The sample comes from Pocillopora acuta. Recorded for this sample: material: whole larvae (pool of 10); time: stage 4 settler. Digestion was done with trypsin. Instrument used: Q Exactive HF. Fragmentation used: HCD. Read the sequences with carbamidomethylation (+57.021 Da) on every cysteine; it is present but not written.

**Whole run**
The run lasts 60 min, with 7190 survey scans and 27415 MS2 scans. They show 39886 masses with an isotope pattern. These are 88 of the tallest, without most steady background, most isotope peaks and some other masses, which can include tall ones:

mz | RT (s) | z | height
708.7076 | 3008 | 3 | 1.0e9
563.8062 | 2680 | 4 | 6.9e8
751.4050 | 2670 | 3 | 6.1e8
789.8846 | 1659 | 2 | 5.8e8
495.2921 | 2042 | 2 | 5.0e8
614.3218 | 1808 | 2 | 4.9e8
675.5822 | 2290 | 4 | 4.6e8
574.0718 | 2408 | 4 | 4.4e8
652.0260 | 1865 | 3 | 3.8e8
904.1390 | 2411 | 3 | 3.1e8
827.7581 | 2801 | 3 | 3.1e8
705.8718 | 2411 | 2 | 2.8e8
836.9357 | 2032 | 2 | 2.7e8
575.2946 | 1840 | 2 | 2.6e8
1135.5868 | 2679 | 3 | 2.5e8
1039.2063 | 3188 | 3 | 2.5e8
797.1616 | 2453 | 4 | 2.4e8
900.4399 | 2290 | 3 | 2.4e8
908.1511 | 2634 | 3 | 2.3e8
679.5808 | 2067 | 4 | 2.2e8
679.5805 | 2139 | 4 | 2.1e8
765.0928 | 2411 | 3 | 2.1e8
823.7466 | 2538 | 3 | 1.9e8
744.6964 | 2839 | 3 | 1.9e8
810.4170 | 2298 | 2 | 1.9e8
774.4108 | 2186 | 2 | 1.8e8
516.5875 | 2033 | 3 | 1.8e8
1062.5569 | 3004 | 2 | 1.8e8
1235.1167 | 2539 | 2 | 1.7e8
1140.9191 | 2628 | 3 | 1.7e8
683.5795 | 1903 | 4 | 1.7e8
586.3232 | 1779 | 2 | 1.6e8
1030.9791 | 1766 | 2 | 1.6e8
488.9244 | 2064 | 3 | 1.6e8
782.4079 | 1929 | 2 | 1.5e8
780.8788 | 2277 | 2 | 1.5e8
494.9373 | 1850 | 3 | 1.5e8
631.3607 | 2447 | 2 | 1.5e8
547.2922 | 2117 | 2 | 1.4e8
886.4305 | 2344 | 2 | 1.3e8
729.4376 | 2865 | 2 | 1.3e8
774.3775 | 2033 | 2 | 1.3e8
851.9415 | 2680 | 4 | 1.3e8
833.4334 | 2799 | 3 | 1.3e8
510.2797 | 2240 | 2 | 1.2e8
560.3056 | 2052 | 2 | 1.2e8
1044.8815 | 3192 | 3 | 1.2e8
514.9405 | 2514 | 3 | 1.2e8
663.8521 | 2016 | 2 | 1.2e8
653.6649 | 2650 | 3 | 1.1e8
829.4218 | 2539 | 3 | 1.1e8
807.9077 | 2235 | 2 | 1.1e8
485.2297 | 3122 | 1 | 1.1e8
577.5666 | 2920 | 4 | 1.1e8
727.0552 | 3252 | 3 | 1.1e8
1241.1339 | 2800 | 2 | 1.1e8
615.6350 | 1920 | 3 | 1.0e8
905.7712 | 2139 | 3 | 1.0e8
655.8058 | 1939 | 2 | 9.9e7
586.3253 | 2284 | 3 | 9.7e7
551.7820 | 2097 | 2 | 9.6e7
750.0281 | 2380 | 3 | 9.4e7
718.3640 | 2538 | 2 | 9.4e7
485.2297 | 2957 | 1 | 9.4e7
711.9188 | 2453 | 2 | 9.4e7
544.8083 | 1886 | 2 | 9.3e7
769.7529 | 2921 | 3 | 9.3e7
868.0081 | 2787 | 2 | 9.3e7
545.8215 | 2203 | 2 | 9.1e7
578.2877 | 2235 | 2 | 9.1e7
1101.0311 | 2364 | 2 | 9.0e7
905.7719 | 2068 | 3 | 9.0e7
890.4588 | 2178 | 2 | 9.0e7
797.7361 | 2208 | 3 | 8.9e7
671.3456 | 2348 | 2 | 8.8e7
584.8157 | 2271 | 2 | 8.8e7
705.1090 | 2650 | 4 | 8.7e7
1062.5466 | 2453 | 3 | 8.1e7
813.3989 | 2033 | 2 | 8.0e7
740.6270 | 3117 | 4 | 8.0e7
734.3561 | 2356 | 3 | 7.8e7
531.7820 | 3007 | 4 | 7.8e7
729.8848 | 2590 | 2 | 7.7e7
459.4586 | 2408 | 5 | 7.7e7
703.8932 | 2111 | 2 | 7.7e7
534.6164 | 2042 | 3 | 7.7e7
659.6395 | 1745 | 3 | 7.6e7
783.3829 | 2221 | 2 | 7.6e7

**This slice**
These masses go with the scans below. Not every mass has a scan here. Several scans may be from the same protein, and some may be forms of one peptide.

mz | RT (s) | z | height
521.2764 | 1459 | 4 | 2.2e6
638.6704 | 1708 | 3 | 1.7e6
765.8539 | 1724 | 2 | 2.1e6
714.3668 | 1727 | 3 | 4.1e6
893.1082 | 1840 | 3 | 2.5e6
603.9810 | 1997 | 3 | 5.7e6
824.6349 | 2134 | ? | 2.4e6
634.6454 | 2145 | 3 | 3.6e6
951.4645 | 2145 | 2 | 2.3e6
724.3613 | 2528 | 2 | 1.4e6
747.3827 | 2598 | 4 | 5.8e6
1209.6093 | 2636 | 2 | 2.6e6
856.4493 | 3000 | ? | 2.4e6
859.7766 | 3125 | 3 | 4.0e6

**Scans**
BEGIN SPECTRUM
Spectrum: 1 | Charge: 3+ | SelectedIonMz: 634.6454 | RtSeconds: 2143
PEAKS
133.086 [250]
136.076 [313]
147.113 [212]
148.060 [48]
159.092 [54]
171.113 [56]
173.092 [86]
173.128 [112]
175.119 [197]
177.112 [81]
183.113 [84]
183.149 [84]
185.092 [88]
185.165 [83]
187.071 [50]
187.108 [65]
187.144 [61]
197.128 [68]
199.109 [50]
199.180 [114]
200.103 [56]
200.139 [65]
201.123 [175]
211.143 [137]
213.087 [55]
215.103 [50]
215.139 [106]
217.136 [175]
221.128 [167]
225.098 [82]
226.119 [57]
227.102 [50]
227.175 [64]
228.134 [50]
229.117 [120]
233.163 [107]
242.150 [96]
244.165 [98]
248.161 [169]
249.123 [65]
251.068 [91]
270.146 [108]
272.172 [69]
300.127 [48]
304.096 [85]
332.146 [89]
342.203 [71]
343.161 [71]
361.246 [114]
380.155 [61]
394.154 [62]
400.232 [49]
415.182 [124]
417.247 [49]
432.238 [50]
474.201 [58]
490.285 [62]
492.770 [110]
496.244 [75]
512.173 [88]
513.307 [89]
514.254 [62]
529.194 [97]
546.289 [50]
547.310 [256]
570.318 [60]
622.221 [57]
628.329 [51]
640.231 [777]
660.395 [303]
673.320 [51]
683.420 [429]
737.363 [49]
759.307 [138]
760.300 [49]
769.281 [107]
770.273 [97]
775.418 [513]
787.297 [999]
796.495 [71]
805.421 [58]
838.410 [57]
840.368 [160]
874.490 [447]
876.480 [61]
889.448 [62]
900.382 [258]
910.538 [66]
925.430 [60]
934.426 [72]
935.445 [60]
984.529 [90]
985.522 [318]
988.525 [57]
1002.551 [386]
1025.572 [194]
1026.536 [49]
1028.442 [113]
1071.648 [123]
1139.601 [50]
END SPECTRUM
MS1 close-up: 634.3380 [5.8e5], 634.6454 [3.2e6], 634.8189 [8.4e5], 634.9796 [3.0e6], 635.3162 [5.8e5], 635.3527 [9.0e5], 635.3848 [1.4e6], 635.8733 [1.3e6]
Matches: {"SHDDGQFIQVDLGEITK": "99%"}
Source protein: F5/8 type C domain-containing protein (PMEA_00001637, A0AAU9WC68, Pocillopora meandrina)
Fragment annotation: b7+ (787.297) | b6+ (640.231) | y7+ (775.418) | y8+ (874.490) | y9+ (1002.551) | y9-NH3+ (985.522) | y6+ (660.395) | b8+ (900.382) | y5+ (547.310) | y1+ (147.113) | DL-CO internal (201.123) | y2+ (248.161) | a7+ (759.307) | DLGE internal (415.182) | DL internal (229.117) | y3+ (361.246) | b9+ (1028.442) | y9-H2O++ (492.770) | b7-H2O+ (769.281) | IT internal (215.139) | b7-NH3+ (770.273) | IQ internal (242.150) | y9-H2O+ (984.529) | b5+ (512.173) | b2+ (225.098) | QVD internal (343.161) | IT-H2O internal (197.128) | QV-CO internal (200.139) | VD-CO internal (187.108) | y4+ (490.285) | b7++ (394.154) | IT-CO internal (187.144) | b6-H2O+ (622.221) | LG internal (171.113) | GE internal (187.071) | VD internal (215.103) | QV internal (228.134)

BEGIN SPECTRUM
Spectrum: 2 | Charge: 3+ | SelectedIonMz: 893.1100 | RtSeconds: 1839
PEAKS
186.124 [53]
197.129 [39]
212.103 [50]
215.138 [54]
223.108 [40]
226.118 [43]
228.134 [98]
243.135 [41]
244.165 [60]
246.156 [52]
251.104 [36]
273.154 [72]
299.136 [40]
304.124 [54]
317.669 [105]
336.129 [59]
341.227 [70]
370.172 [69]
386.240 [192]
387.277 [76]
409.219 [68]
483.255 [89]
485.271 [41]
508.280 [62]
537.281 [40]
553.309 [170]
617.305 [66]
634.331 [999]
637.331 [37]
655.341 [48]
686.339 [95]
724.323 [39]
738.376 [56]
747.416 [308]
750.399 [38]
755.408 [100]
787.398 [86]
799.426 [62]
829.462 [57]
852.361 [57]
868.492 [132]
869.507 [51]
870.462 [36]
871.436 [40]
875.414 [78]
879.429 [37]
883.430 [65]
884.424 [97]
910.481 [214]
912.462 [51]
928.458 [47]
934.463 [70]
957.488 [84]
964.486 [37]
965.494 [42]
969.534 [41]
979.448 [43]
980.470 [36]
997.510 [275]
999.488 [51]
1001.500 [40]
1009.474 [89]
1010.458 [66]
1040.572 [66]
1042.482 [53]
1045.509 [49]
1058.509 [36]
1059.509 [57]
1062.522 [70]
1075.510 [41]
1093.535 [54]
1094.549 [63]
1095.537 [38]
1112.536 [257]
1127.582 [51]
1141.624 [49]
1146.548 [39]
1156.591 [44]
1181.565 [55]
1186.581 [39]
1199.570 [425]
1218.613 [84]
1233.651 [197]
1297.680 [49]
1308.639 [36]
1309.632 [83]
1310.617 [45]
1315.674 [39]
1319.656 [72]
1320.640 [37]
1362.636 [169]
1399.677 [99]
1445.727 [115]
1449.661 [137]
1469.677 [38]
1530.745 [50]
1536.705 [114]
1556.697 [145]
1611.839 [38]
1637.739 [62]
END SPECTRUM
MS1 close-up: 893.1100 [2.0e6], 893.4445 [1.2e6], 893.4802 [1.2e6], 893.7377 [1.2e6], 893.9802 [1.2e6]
Matches: {"SGKIPNSAITATSSYSDSYLPQYAR": "99%"}
Source protein: F5/8 type C domain-containing protein (PMEA_00001637, A0AAU9WC68, Pocillopora meandrina)
Fragment annotation: y5+ (634.331) | y10+ (1199.570) | y6+ (747.416) | y8+ (997.510) | y9+ (1112.536) | y7+ (910.481) | b4+ (386.240) | y11+ (1362.636) | y12+ (1449.661) | b9+ (868.492) | y13+ (1536.705) | y5++ (317.669) | b8+ (755.408) | b18++ (884.424) | PNSAI internal (483.255) | b18-H2O++ (875.414) | b3+ (273.154) | b21-NH3++ (1062.522) | PNSA internal (370.172) | y3+ (409.219) | y5-NH3+ (617.305) | b11+ (1040.572) | y14+ (1637.739) | b8-NH3+ (738.376) | y10-H2O+ (1181.565) | IT internal (215.138) | GK internal (186.124) | y2+ (246.156) | PN internal (212.103) | b12+ (1141.624) | b14-H2O+ (1297.680) | PQ internal (226.118) | b10++ (485.271) | b10+ (969.534) | y4+ (537.281) | PNS internal (299.136) | SY-CO internal (223.108) | b14+ (1315.674) | IT-H2O internal (197.129) | y21++ (1146.548) | y8-NH3+ (980.470) | SY internal (251.104)
Likely interfering peptide: LARPDYLPTEQDVLR [z=2] - b3+ (341.227) | b5+ (553.309) | b7+ (829.462) | y10+ (1233.651) | b12+ (1399.677) | y12+ (1445.727) | b14+ (1611.839)

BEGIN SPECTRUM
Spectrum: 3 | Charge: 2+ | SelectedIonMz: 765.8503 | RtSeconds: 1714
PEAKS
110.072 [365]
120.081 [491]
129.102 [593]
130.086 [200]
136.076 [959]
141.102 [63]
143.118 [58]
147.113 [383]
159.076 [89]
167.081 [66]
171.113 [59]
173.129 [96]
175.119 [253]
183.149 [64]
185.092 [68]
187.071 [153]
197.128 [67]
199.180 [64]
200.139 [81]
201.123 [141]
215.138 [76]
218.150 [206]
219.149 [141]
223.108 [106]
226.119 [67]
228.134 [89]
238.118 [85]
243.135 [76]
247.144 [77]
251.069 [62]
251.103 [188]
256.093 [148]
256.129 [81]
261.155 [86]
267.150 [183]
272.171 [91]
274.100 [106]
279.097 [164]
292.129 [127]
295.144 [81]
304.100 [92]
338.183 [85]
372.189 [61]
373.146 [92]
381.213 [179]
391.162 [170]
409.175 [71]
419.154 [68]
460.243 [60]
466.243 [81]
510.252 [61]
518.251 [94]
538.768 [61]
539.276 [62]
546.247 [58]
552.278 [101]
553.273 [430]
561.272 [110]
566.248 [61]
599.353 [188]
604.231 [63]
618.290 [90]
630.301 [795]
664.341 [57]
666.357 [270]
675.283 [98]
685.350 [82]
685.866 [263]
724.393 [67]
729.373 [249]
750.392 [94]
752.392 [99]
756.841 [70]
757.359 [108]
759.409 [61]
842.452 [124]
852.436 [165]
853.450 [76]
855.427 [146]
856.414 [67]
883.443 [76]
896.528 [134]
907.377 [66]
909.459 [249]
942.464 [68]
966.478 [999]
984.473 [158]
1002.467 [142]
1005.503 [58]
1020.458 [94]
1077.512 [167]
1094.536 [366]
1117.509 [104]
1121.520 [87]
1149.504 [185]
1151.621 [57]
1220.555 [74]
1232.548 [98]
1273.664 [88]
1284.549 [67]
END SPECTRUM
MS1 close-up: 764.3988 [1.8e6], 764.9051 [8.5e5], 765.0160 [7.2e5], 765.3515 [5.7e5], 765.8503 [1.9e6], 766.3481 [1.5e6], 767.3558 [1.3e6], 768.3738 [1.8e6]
Matches: {"EGSYQGGWISQYR": "99%"}
Source protein: F5/8 type C domain-containing protein (PMEA_00001637, A0AAU9WC68, Pocillopora meandrina)
Fragment annotation: y8+ (966.478) | immonium Y (136.076) | y4+ (553.273) | y9+ (1094.536) | y5+ (666.357) | y1+ (175.119) | y7+ (909.459) | y9-NH3+ (1077.512) | y6+ (852.436) | b2+ (187.071) | b3-H2O+ (256.093) | b3+ (274.100) | a2+ (159.076) | y2+ (338.183) | y3+ (466.243) | precursor-H2O++ (756.841) | b4-H2O+ (419.154) | b6-H2O+ (604.231) | y9-H2O++ (538.768)

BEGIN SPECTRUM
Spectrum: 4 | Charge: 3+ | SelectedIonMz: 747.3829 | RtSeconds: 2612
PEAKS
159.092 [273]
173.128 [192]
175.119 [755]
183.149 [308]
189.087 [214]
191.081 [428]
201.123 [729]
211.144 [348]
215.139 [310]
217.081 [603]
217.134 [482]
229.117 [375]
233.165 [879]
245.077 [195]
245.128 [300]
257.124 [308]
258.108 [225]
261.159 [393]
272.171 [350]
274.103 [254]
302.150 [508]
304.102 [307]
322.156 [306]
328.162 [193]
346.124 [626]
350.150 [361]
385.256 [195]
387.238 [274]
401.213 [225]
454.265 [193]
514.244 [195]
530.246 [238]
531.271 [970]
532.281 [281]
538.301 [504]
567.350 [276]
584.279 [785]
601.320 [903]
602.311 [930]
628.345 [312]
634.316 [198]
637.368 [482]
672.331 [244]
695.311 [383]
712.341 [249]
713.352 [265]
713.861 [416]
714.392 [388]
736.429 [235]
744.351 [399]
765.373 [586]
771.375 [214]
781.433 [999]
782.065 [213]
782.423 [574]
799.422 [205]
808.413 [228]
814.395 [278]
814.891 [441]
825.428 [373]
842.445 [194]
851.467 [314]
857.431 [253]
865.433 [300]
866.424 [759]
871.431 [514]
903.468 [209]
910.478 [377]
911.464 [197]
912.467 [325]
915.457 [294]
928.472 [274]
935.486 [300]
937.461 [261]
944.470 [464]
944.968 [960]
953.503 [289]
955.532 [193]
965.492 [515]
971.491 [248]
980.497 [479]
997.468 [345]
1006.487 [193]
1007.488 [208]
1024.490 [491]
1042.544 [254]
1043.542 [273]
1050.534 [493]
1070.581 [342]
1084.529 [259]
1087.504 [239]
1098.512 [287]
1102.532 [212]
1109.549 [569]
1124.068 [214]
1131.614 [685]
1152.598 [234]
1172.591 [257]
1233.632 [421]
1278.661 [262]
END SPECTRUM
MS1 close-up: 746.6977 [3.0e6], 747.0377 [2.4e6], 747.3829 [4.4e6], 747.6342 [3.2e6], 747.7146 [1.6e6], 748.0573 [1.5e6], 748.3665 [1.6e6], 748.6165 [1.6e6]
Matches: {"LPDSVLTASSMLSATYAPGMAR with an M+1 precursor": "45%", "IPDSVLTASSMLSATYAPGMAR with an M+1 precursor": "45%"}
Source protein: F5/8 type C domain-containing protein (PMEA_00001637, A0AAU9WC68, Pocillopora meandrina)
Fragment annotation (first sequence): y5+ (531.271) | y6+ (602.311) | y8+ (866.424) | y1+ (175.119) | y7+ (765.373) | y10+ (1024.490) | b2+ (211.144) | a2+ (183.149) | b10-H2O+ (953.503) | y9+ (937.461) | b11-H2O+ (1084.529) | b10+ (971.491) | b11+ (1102.532) | y10-H2O+ 13C (1007.488) | y5-NH3+ (514.244) | y10-H2O+ (1006.487)

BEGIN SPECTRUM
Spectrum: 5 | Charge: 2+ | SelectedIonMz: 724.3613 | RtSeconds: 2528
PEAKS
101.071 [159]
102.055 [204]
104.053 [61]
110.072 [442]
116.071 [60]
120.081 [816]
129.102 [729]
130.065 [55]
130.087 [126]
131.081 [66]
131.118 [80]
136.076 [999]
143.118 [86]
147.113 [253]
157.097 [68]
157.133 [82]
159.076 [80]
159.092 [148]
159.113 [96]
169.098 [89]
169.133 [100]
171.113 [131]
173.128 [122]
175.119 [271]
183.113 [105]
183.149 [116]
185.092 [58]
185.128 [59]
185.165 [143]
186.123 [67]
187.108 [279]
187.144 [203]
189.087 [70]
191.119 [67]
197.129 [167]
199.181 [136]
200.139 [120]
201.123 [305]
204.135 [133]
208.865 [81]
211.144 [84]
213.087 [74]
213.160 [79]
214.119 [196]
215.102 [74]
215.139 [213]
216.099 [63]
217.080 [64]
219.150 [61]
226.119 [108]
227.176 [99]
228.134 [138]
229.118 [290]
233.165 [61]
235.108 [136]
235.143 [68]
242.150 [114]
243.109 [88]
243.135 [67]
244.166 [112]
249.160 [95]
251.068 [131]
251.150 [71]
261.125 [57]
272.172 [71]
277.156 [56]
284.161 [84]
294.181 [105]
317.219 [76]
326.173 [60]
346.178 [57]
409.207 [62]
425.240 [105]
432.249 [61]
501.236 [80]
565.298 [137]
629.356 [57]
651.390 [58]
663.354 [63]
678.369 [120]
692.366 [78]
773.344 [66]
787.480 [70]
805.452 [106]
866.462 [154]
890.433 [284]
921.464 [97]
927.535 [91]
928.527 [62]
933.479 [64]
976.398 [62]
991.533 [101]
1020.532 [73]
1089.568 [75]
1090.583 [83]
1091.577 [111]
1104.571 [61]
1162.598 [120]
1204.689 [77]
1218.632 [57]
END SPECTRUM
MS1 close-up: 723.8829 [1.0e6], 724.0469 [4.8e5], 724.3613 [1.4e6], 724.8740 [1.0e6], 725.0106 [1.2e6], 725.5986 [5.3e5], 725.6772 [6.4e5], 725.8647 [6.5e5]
Matches: {"DVNQWLM[Oxidation]IDLGK": "90%"}
Source protein: F5/8 type C domain-containing protein (PMEA_00001637, A0AAU9WC68, Pocillopora meandrina)
Fragment annotation: y1-H2O+ (129.102) | a2+ (187.108) | y1+ (147.113) | immonium Q (101.071) | immonium W (159.092) | y2+ (204.135) | y1-NH3+ (130.087) | y7+ (805.452) | y8+ (991.533) | y8-CH4SO+ (927.535) | y6+ (692.366) | y3+ (317.219) | b2+ (215.102) | y2-H2O+ (186.123) | immonium M (104.053) | y4+ (432.249)

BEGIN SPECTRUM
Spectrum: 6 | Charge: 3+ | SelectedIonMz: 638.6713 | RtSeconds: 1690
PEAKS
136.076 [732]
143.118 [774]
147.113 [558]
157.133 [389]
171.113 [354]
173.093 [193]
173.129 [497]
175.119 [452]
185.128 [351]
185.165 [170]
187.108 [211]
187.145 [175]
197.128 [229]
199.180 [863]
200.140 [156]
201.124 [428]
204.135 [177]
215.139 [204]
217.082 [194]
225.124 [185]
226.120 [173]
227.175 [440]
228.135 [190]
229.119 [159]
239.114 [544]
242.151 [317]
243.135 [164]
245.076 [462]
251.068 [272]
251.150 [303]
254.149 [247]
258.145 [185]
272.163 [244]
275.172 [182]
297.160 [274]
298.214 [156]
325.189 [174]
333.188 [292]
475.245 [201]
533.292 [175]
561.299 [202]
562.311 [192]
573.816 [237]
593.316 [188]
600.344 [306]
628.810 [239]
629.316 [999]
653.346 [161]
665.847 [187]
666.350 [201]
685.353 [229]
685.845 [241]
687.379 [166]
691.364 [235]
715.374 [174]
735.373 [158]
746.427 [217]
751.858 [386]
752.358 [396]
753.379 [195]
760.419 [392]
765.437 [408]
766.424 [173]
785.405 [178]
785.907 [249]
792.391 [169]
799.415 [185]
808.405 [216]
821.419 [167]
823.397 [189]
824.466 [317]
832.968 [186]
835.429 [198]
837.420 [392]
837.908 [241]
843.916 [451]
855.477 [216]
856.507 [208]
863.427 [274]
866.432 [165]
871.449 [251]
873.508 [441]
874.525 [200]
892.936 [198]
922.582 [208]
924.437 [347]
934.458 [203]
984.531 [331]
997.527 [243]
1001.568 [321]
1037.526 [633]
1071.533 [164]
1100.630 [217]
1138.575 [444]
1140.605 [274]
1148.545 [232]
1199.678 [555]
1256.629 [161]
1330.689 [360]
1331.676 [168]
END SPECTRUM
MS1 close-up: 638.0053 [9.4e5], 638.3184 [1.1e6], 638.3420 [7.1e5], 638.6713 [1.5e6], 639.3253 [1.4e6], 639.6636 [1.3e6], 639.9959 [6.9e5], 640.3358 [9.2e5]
Matches: {"GITATVLGQHAAVAAM[Oxidation]EAGK with an M+2 precursor": "98%"}
Source protein: Uncharacterized protein (pdam_00017978, A0A3M6UYN5, Pocillopora damicornis)
Fragment annotation: y13++ 13C (629.316) | a2+ (143.118) | y1+ (147.113) | b2+ (171.113) | b9-NH3+ (824.466) | y9+ (863.427) | y18++ (871.449) | y16++ 13C (785.907) | b3-H2O+ (254.149) | b3+ (272.163) | y13++ (628.810) | y14++ (685.353) | y2-NH3+ (187.108) | y10+ (934.458) | y3-NH3+ (258.145) | y3+ (275.172) | y16++ (785.405) | y2+ (204.135) | b4-H2O+ (325.189) | y8+ (792.391) | y11+ (1071.533) | y14-CH4SO++ (653.346) | y13+ (1256.629)

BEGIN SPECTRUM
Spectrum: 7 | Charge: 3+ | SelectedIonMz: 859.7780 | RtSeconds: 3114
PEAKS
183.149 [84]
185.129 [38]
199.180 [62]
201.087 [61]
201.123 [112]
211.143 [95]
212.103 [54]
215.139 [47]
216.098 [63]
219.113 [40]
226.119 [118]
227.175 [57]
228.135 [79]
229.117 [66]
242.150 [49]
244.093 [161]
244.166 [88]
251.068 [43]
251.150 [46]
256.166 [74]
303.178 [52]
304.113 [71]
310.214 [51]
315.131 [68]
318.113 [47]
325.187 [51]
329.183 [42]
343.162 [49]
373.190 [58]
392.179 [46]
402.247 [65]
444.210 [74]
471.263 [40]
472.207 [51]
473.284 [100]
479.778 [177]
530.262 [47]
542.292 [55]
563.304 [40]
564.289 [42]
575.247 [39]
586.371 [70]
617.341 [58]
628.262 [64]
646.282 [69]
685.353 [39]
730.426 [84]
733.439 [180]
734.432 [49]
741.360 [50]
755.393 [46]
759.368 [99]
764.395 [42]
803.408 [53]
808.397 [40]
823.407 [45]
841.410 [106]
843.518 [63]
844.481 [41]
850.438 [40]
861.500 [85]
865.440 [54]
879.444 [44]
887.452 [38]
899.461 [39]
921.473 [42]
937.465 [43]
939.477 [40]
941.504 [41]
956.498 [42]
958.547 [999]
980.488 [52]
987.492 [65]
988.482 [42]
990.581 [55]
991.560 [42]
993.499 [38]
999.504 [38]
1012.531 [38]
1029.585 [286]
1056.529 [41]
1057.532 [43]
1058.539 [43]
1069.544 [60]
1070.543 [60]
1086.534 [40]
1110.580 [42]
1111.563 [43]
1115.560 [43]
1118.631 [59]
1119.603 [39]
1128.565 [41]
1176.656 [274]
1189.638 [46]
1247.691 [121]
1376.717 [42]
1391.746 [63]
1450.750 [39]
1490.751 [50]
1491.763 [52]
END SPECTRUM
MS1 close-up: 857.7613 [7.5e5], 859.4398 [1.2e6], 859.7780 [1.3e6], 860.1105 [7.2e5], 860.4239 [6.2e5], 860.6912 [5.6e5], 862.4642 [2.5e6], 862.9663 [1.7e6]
Matches: {"SLQDMALVEVNEAFAPQFLAVQR with an M+1 precursor": "75%", "SLQDMALVEVN[Deamidated]EAFAPQFLAVQR": "25%"}
Source protein: Uncharacterized protein (pdam_00017978, A0A3M6UYN5, Pocillopora damicornis)
Fragment annotation (first sequence): y8+ (958.547) | y9+ (1029.585) | y10+ (1176.656) | y6+ (733.439) | y8++ (479.778) | QD internal (244.093) | y11+ (1247.691) | PQ internal (226.119) | b2+ (201.123) | b8-NH3+ (841.410) | y4+ (473.284) | b7+ (759.368) | y7+ (861.500) | VQ internal (228.135) | b4+ (444.210) | y5+ (586.371) | b6+ (646.282) | NEA internal (315.131) | VE internal (229.117) | y3+ (402.247) | b9+ (987.492) | QD-CO internal (216.098) | EA internal (201.087) | b10-NH3+ 13C (1070.543) | b10-NH3+ (1069.544) | PQF internal (373.190) | y13+ 13C (1491.763) | y2+ (303.178) | EVNE internal (472.207) | y13+ (1490.751) | b7-H2O+ (741.360) | LQ internal (242.150) | EVN internal (343.162) | DMA internal (318.113) | y19-NH3++ (1058.539) | y20-H2O++ (1115.560) | y12+ (1376.717) | b3+ (329.183) | y7-NH3+ (844.481) | y8-NH3+ (941.504) | b10+ (1086.534) | AF internal (219.113) | y8-NH3++ (471.263) | b5+ (575.247) | AL internal (185.129)

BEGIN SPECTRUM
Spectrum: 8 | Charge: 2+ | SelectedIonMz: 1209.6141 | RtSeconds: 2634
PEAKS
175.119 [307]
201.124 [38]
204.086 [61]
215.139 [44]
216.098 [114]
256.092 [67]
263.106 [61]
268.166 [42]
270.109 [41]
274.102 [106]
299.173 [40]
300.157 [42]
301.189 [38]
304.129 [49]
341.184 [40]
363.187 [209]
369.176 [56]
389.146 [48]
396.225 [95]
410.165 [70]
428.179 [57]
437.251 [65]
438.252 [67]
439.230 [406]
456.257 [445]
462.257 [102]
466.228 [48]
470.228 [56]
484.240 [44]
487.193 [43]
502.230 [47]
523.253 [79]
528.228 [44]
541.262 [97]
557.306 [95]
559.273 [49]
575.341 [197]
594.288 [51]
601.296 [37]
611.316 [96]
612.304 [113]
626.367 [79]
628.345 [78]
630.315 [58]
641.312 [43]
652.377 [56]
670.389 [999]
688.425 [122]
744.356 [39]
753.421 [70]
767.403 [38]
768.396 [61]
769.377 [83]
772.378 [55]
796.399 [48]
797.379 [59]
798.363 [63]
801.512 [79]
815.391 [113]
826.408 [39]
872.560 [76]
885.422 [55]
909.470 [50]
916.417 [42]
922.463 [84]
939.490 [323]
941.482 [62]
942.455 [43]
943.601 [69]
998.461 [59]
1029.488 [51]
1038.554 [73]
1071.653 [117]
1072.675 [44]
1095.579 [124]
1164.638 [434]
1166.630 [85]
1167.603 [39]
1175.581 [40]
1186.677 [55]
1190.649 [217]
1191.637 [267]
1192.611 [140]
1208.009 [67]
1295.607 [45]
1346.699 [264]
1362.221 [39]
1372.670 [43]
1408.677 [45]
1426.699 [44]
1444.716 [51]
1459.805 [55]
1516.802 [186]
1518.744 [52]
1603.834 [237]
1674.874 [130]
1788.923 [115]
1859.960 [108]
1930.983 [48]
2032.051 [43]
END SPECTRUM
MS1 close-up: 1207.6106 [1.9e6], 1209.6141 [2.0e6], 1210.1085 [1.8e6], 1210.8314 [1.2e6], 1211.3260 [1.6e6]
Matches: {"DGTITAANASGICDGAAALILVSEK": "99%"}
Source protein: Uncharacterized protein (pdam_00017978, A0A3M6UYN5, Pocillopora damicornis)
Fragment annotation: y13+ (1346.699) | y16+ (1603.834) | y3+ (363.187) | y5+ (575.341) | y15+ (1516.802) | y17+ (1674.874) | y6+ (688.425) | y11+ (1071.653) | y18+ (1788.923) | ASG internal (216.098) | b7-H2O+ (612.304) | b9+ (815.391) | y19+ (1859.960) | b3+ (274.102) | y4+ (462.257) | b6-H2O+ (541.262) | y7+ (801.512) | y8+ (872.560) | y9+ (943.601) | b3-H2O+ (256.092) | b9-NH3+ (798.363) | b9-H2O+ (797.379) | b7+ (630.315) | b5-H2O+ (470.228) | b4-H2O+ (369.176) | y14+ (1459.805) | y12+ (1186.677) | b6+ (559.273) | y20+ (1930.983) | y21+ (2032.051) | b8+ (744.356)

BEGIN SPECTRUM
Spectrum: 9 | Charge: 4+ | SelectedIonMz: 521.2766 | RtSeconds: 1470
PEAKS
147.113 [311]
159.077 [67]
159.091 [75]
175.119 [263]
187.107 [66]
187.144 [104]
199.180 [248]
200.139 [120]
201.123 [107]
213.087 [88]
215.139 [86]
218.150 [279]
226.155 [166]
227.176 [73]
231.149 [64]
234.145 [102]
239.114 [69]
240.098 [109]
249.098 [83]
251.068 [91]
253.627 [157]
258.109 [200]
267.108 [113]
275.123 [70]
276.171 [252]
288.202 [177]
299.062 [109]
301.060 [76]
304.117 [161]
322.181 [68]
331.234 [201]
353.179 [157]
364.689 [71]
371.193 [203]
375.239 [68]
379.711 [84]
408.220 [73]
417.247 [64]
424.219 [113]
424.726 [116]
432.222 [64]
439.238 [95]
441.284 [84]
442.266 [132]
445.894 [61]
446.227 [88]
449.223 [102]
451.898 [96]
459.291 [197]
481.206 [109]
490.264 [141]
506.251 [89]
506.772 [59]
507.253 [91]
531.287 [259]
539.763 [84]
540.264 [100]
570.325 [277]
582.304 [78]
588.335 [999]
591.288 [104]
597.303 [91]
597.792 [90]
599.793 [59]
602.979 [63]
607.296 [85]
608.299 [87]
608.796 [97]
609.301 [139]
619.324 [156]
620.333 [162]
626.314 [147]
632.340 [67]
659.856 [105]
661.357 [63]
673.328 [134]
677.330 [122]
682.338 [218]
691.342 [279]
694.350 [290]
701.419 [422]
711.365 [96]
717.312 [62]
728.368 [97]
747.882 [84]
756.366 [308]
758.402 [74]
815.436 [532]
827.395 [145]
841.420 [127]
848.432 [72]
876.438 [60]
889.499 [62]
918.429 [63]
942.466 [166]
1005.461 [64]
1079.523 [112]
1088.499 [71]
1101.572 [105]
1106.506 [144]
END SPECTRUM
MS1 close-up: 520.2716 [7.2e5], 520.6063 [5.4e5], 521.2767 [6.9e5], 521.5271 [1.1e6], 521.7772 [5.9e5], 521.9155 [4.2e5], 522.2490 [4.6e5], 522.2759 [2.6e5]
Matches: {"FKVDEHPKPDSTIEQLAK": "99%"}
Source protein: Uncharacterized protein (pdam_00017978, A0A3M6UYN5, Pocillopora damicornis)
Fragment annotation: y5+ (588.335) | y6+ (701.419) | y1+ (147.113) | b6+ (756.366) | b12++ (691.342) | y2+ (218.150) | y5-H2O+ (570.325) | b2+ (276.171) | b12-H2O++ (682.338) | IEQ internal (371.193) | y3+ (331.234) | y4+ (459.291) | PKPDST internal (626.314) | b4+ (490.264) | y4-NH3+ (442.266) | y2-H2O+ (200.139) | VDEH internal (481.206) | y2-NH3+ (201.123) | y10+ (1101.572) | a6+ (728.368) | b10++ (597.303) | b13++ (747.882) | y4-H2O+ (441.284) | b3+ (375.239) | y16+++ (602.979) | y8+ (889.499) | b15++ (876.438)

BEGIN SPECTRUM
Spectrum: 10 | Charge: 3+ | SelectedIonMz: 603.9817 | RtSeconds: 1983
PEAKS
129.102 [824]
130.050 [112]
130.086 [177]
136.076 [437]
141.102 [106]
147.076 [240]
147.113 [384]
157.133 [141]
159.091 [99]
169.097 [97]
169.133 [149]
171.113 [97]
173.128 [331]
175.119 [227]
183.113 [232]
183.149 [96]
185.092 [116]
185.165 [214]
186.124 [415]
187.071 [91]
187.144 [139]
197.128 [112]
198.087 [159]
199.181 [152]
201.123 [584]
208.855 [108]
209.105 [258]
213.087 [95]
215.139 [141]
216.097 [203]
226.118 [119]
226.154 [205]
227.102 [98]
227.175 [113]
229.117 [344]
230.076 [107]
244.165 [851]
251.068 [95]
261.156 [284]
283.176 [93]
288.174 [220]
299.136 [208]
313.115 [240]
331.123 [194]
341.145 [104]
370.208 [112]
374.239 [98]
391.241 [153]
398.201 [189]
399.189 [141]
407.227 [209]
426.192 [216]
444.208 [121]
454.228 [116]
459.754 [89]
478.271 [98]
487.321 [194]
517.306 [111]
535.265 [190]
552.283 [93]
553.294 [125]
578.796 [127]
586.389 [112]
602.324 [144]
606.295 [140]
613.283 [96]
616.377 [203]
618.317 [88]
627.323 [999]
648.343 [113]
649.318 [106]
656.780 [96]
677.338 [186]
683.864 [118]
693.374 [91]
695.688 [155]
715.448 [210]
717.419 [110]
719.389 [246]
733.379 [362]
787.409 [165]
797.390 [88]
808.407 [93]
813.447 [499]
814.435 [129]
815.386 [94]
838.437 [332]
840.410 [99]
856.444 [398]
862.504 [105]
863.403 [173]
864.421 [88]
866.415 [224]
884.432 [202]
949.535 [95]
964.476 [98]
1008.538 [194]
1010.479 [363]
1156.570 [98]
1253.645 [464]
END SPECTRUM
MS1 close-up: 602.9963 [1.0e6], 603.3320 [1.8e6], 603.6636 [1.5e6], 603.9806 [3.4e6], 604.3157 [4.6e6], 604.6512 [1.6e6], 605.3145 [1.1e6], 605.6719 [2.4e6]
Matches: {"LDNTLPSNVHAAWFPK": "99%"}
Source protein: F5/8 type C domain-containing protein (PMEA_00001637, A0AAU9WC68, Pocillopora meandrina)
Fragment annotation: y11++ (627.323) | y2+ (244.165) | y1-H2O+ (129.102) | a2+ (201.123) | y11+ (1253.645) | y7+ (856.444) | y1+ (147.113) | b2+ (229.117) | y6+ (719.389) | DNT-H2O internal (313.115) | b4-H2O+ (426.192) | PSN internal (299.136) | y2-H2O+ (226.154) | DNT internal (331.123) | PSNVH internal (535.265) | PSNV internal (398.201) | y1-NH3+ (130.086) | PSNVHA internal (606.295) | y10++ (578.796) | b4+ (444.208) | y12++ (683.864) | y5+ (648.343) | immonium W (159.091) | y15-NH3++ (840.410) | y11-H2O++ (618.317)

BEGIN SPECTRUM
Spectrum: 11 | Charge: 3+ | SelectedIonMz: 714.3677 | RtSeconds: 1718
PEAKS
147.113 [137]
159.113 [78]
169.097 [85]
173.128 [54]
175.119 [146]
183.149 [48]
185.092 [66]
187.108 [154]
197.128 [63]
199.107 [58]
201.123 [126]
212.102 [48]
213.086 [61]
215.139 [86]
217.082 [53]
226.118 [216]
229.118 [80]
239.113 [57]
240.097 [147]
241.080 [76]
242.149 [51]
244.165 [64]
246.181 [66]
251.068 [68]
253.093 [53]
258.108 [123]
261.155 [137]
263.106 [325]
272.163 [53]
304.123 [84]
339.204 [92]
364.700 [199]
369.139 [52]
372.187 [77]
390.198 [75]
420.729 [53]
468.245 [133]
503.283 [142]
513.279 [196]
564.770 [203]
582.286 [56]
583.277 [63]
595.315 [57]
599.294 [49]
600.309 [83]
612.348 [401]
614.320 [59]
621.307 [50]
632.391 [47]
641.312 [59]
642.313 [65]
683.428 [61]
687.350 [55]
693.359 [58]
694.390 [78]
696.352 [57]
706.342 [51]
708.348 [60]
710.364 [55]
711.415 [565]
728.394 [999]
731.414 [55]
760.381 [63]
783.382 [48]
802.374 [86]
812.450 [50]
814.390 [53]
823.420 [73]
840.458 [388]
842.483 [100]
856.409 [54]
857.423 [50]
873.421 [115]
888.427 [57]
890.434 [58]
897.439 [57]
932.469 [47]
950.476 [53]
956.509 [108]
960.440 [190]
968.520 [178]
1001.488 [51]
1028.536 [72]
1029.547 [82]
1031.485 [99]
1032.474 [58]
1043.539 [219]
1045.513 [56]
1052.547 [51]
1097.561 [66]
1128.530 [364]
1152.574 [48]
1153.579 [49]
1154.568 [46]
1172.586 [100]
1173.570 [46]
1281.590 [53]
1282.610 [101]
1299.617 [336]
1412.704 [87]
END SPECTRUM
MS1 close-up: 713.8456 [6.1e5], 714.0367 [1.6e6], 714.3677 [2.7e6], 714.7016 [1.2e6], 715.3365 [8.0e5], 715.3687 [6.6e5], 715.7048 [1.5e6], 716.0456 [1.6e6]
Matches: {"QRLDVVEQESDIPQLENK with an M+1 precursor": "99%"}
Source protein: NADH dehydrogenase [ubiquinone] 1 alpha subcomplex subunit 5 (PMEA_00005564, A0AAU9WHB3, Pocillopora meandrina)
Fragment annotation: y6+ (728.394) | b6+ (711.415) | b5+ (612.348) | b7+ (840.458) | b11+ (1299.617) | y9+ (1043.539) | PQ internal (226.118) | y6++ (364.700) | b4+ (513.279) | b8+ (968.520) | EQ-H2O internal (240.097) | y4+ (503.283) | y1+ (147.113) | y2+ (261.155) | PQLE internal (468.245) | LD-CO internal (201.123) | EQ internal (258.108) | y8+ (956.509) | y10+ (1172.586) | IPQ internal (339.204) | b12+ (1412.704) | LD internal (229.118) | b6-NH3+ (694.390) | y3-H2O+ (372.187) | y3+ (390.198) | b9+ (1097.561) | y11-NH3++ (642.313) | b11-H2O++ (641.312) | y5-NH3+ (614.320) | b5-NH3+ (595.315) | PQLEN internal (582.286) | ES internal (217.082) | b7++ (420.729) | y12-H2O++ (706.342) | QL internal (242.149) | y10-H2O+ (1154.568)

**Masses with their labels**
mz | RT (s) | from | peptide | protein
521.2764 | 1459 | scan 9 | FKVDEHPKPDSTIEQLAK | Uncharacterized protein (A0A3M6UYN5)
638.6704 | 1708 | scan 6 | GITATVLGQHAAVAAM[Oxidation]EAGK with an M+2 precursor | Uncharacterized protein (A0A3M6UYN5)
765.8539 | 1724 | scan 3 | EGSYQGGWISQYR | F5/8 type C domain-containing protein (A0AAU9WC68)
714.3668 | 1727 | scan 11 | QRLDVVEQESDIPQLENK with an M+1 precursor | NADH dehydrogenase [ubiquinone] 1 alpha subcomplex subunit 5 (A0AAU9WHB3)
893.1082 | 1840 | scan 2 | SGKIPNSAITATSSYSDSYLPQYAR | F5/8 type C domain-containing protein (A0AAU9WC68)
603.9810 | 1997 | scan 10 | LDNTLPSNVHAAWFPK | F5/8 type C domain-containing protein (A0AAU9WC68)
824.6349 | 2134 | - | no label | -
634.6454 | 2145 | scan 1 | SHDDGQFIQVDLGEITK | F5/8 type C domain-containing protein (A0AAU9WC68)
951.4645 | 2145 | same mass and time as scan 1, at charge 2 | SHDDGQFIQVDLGEITK | F5/8 type C domain-containing protein (A0AAU9WC68)
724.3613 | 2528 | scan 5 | DVNQWLM[Oxidation]IDLGK | F5/8 type C domain-containing protein (A0AAU9WC68)
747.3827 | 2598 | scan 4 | LPDSVLTASSMLSATYAPGMAR with an M+1 precursor (I or L uncertain) | F5/8 type C domain-containing protein (A0AAU9WC68)
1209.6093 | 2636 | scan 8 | DGTITAANASGICDGAAALILVSEK | Uncharacterized protein (A0A3M6UYN5)
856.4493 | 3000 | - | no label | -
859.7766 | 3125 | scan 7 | SLQDMALVEVNEAFAPQFLAVQR with an M+1 precursor (uncertain) | Uncharacterized protein (A0A3M6UYN5)

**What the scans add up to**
- Scans 1, 2, 3, 4, 5 and 10: 6 peptides of F5/8 type C domain-containing protein (PMEA_00001637, A0AAU9WC68, Pocillopora meandrina). These scans cover residues 677-701, 971-1028 and 1132-1153 of its 1774 residues.
- Scans 6, 7, 8 and 9: 4 peptides of Uncharacterized protein (pdam_00017978, A0A3M6UYN5, Pocillopora damicornis). These scans cover residues 27-46, 218-235, 243-267 and 311-333 of its 398 residues.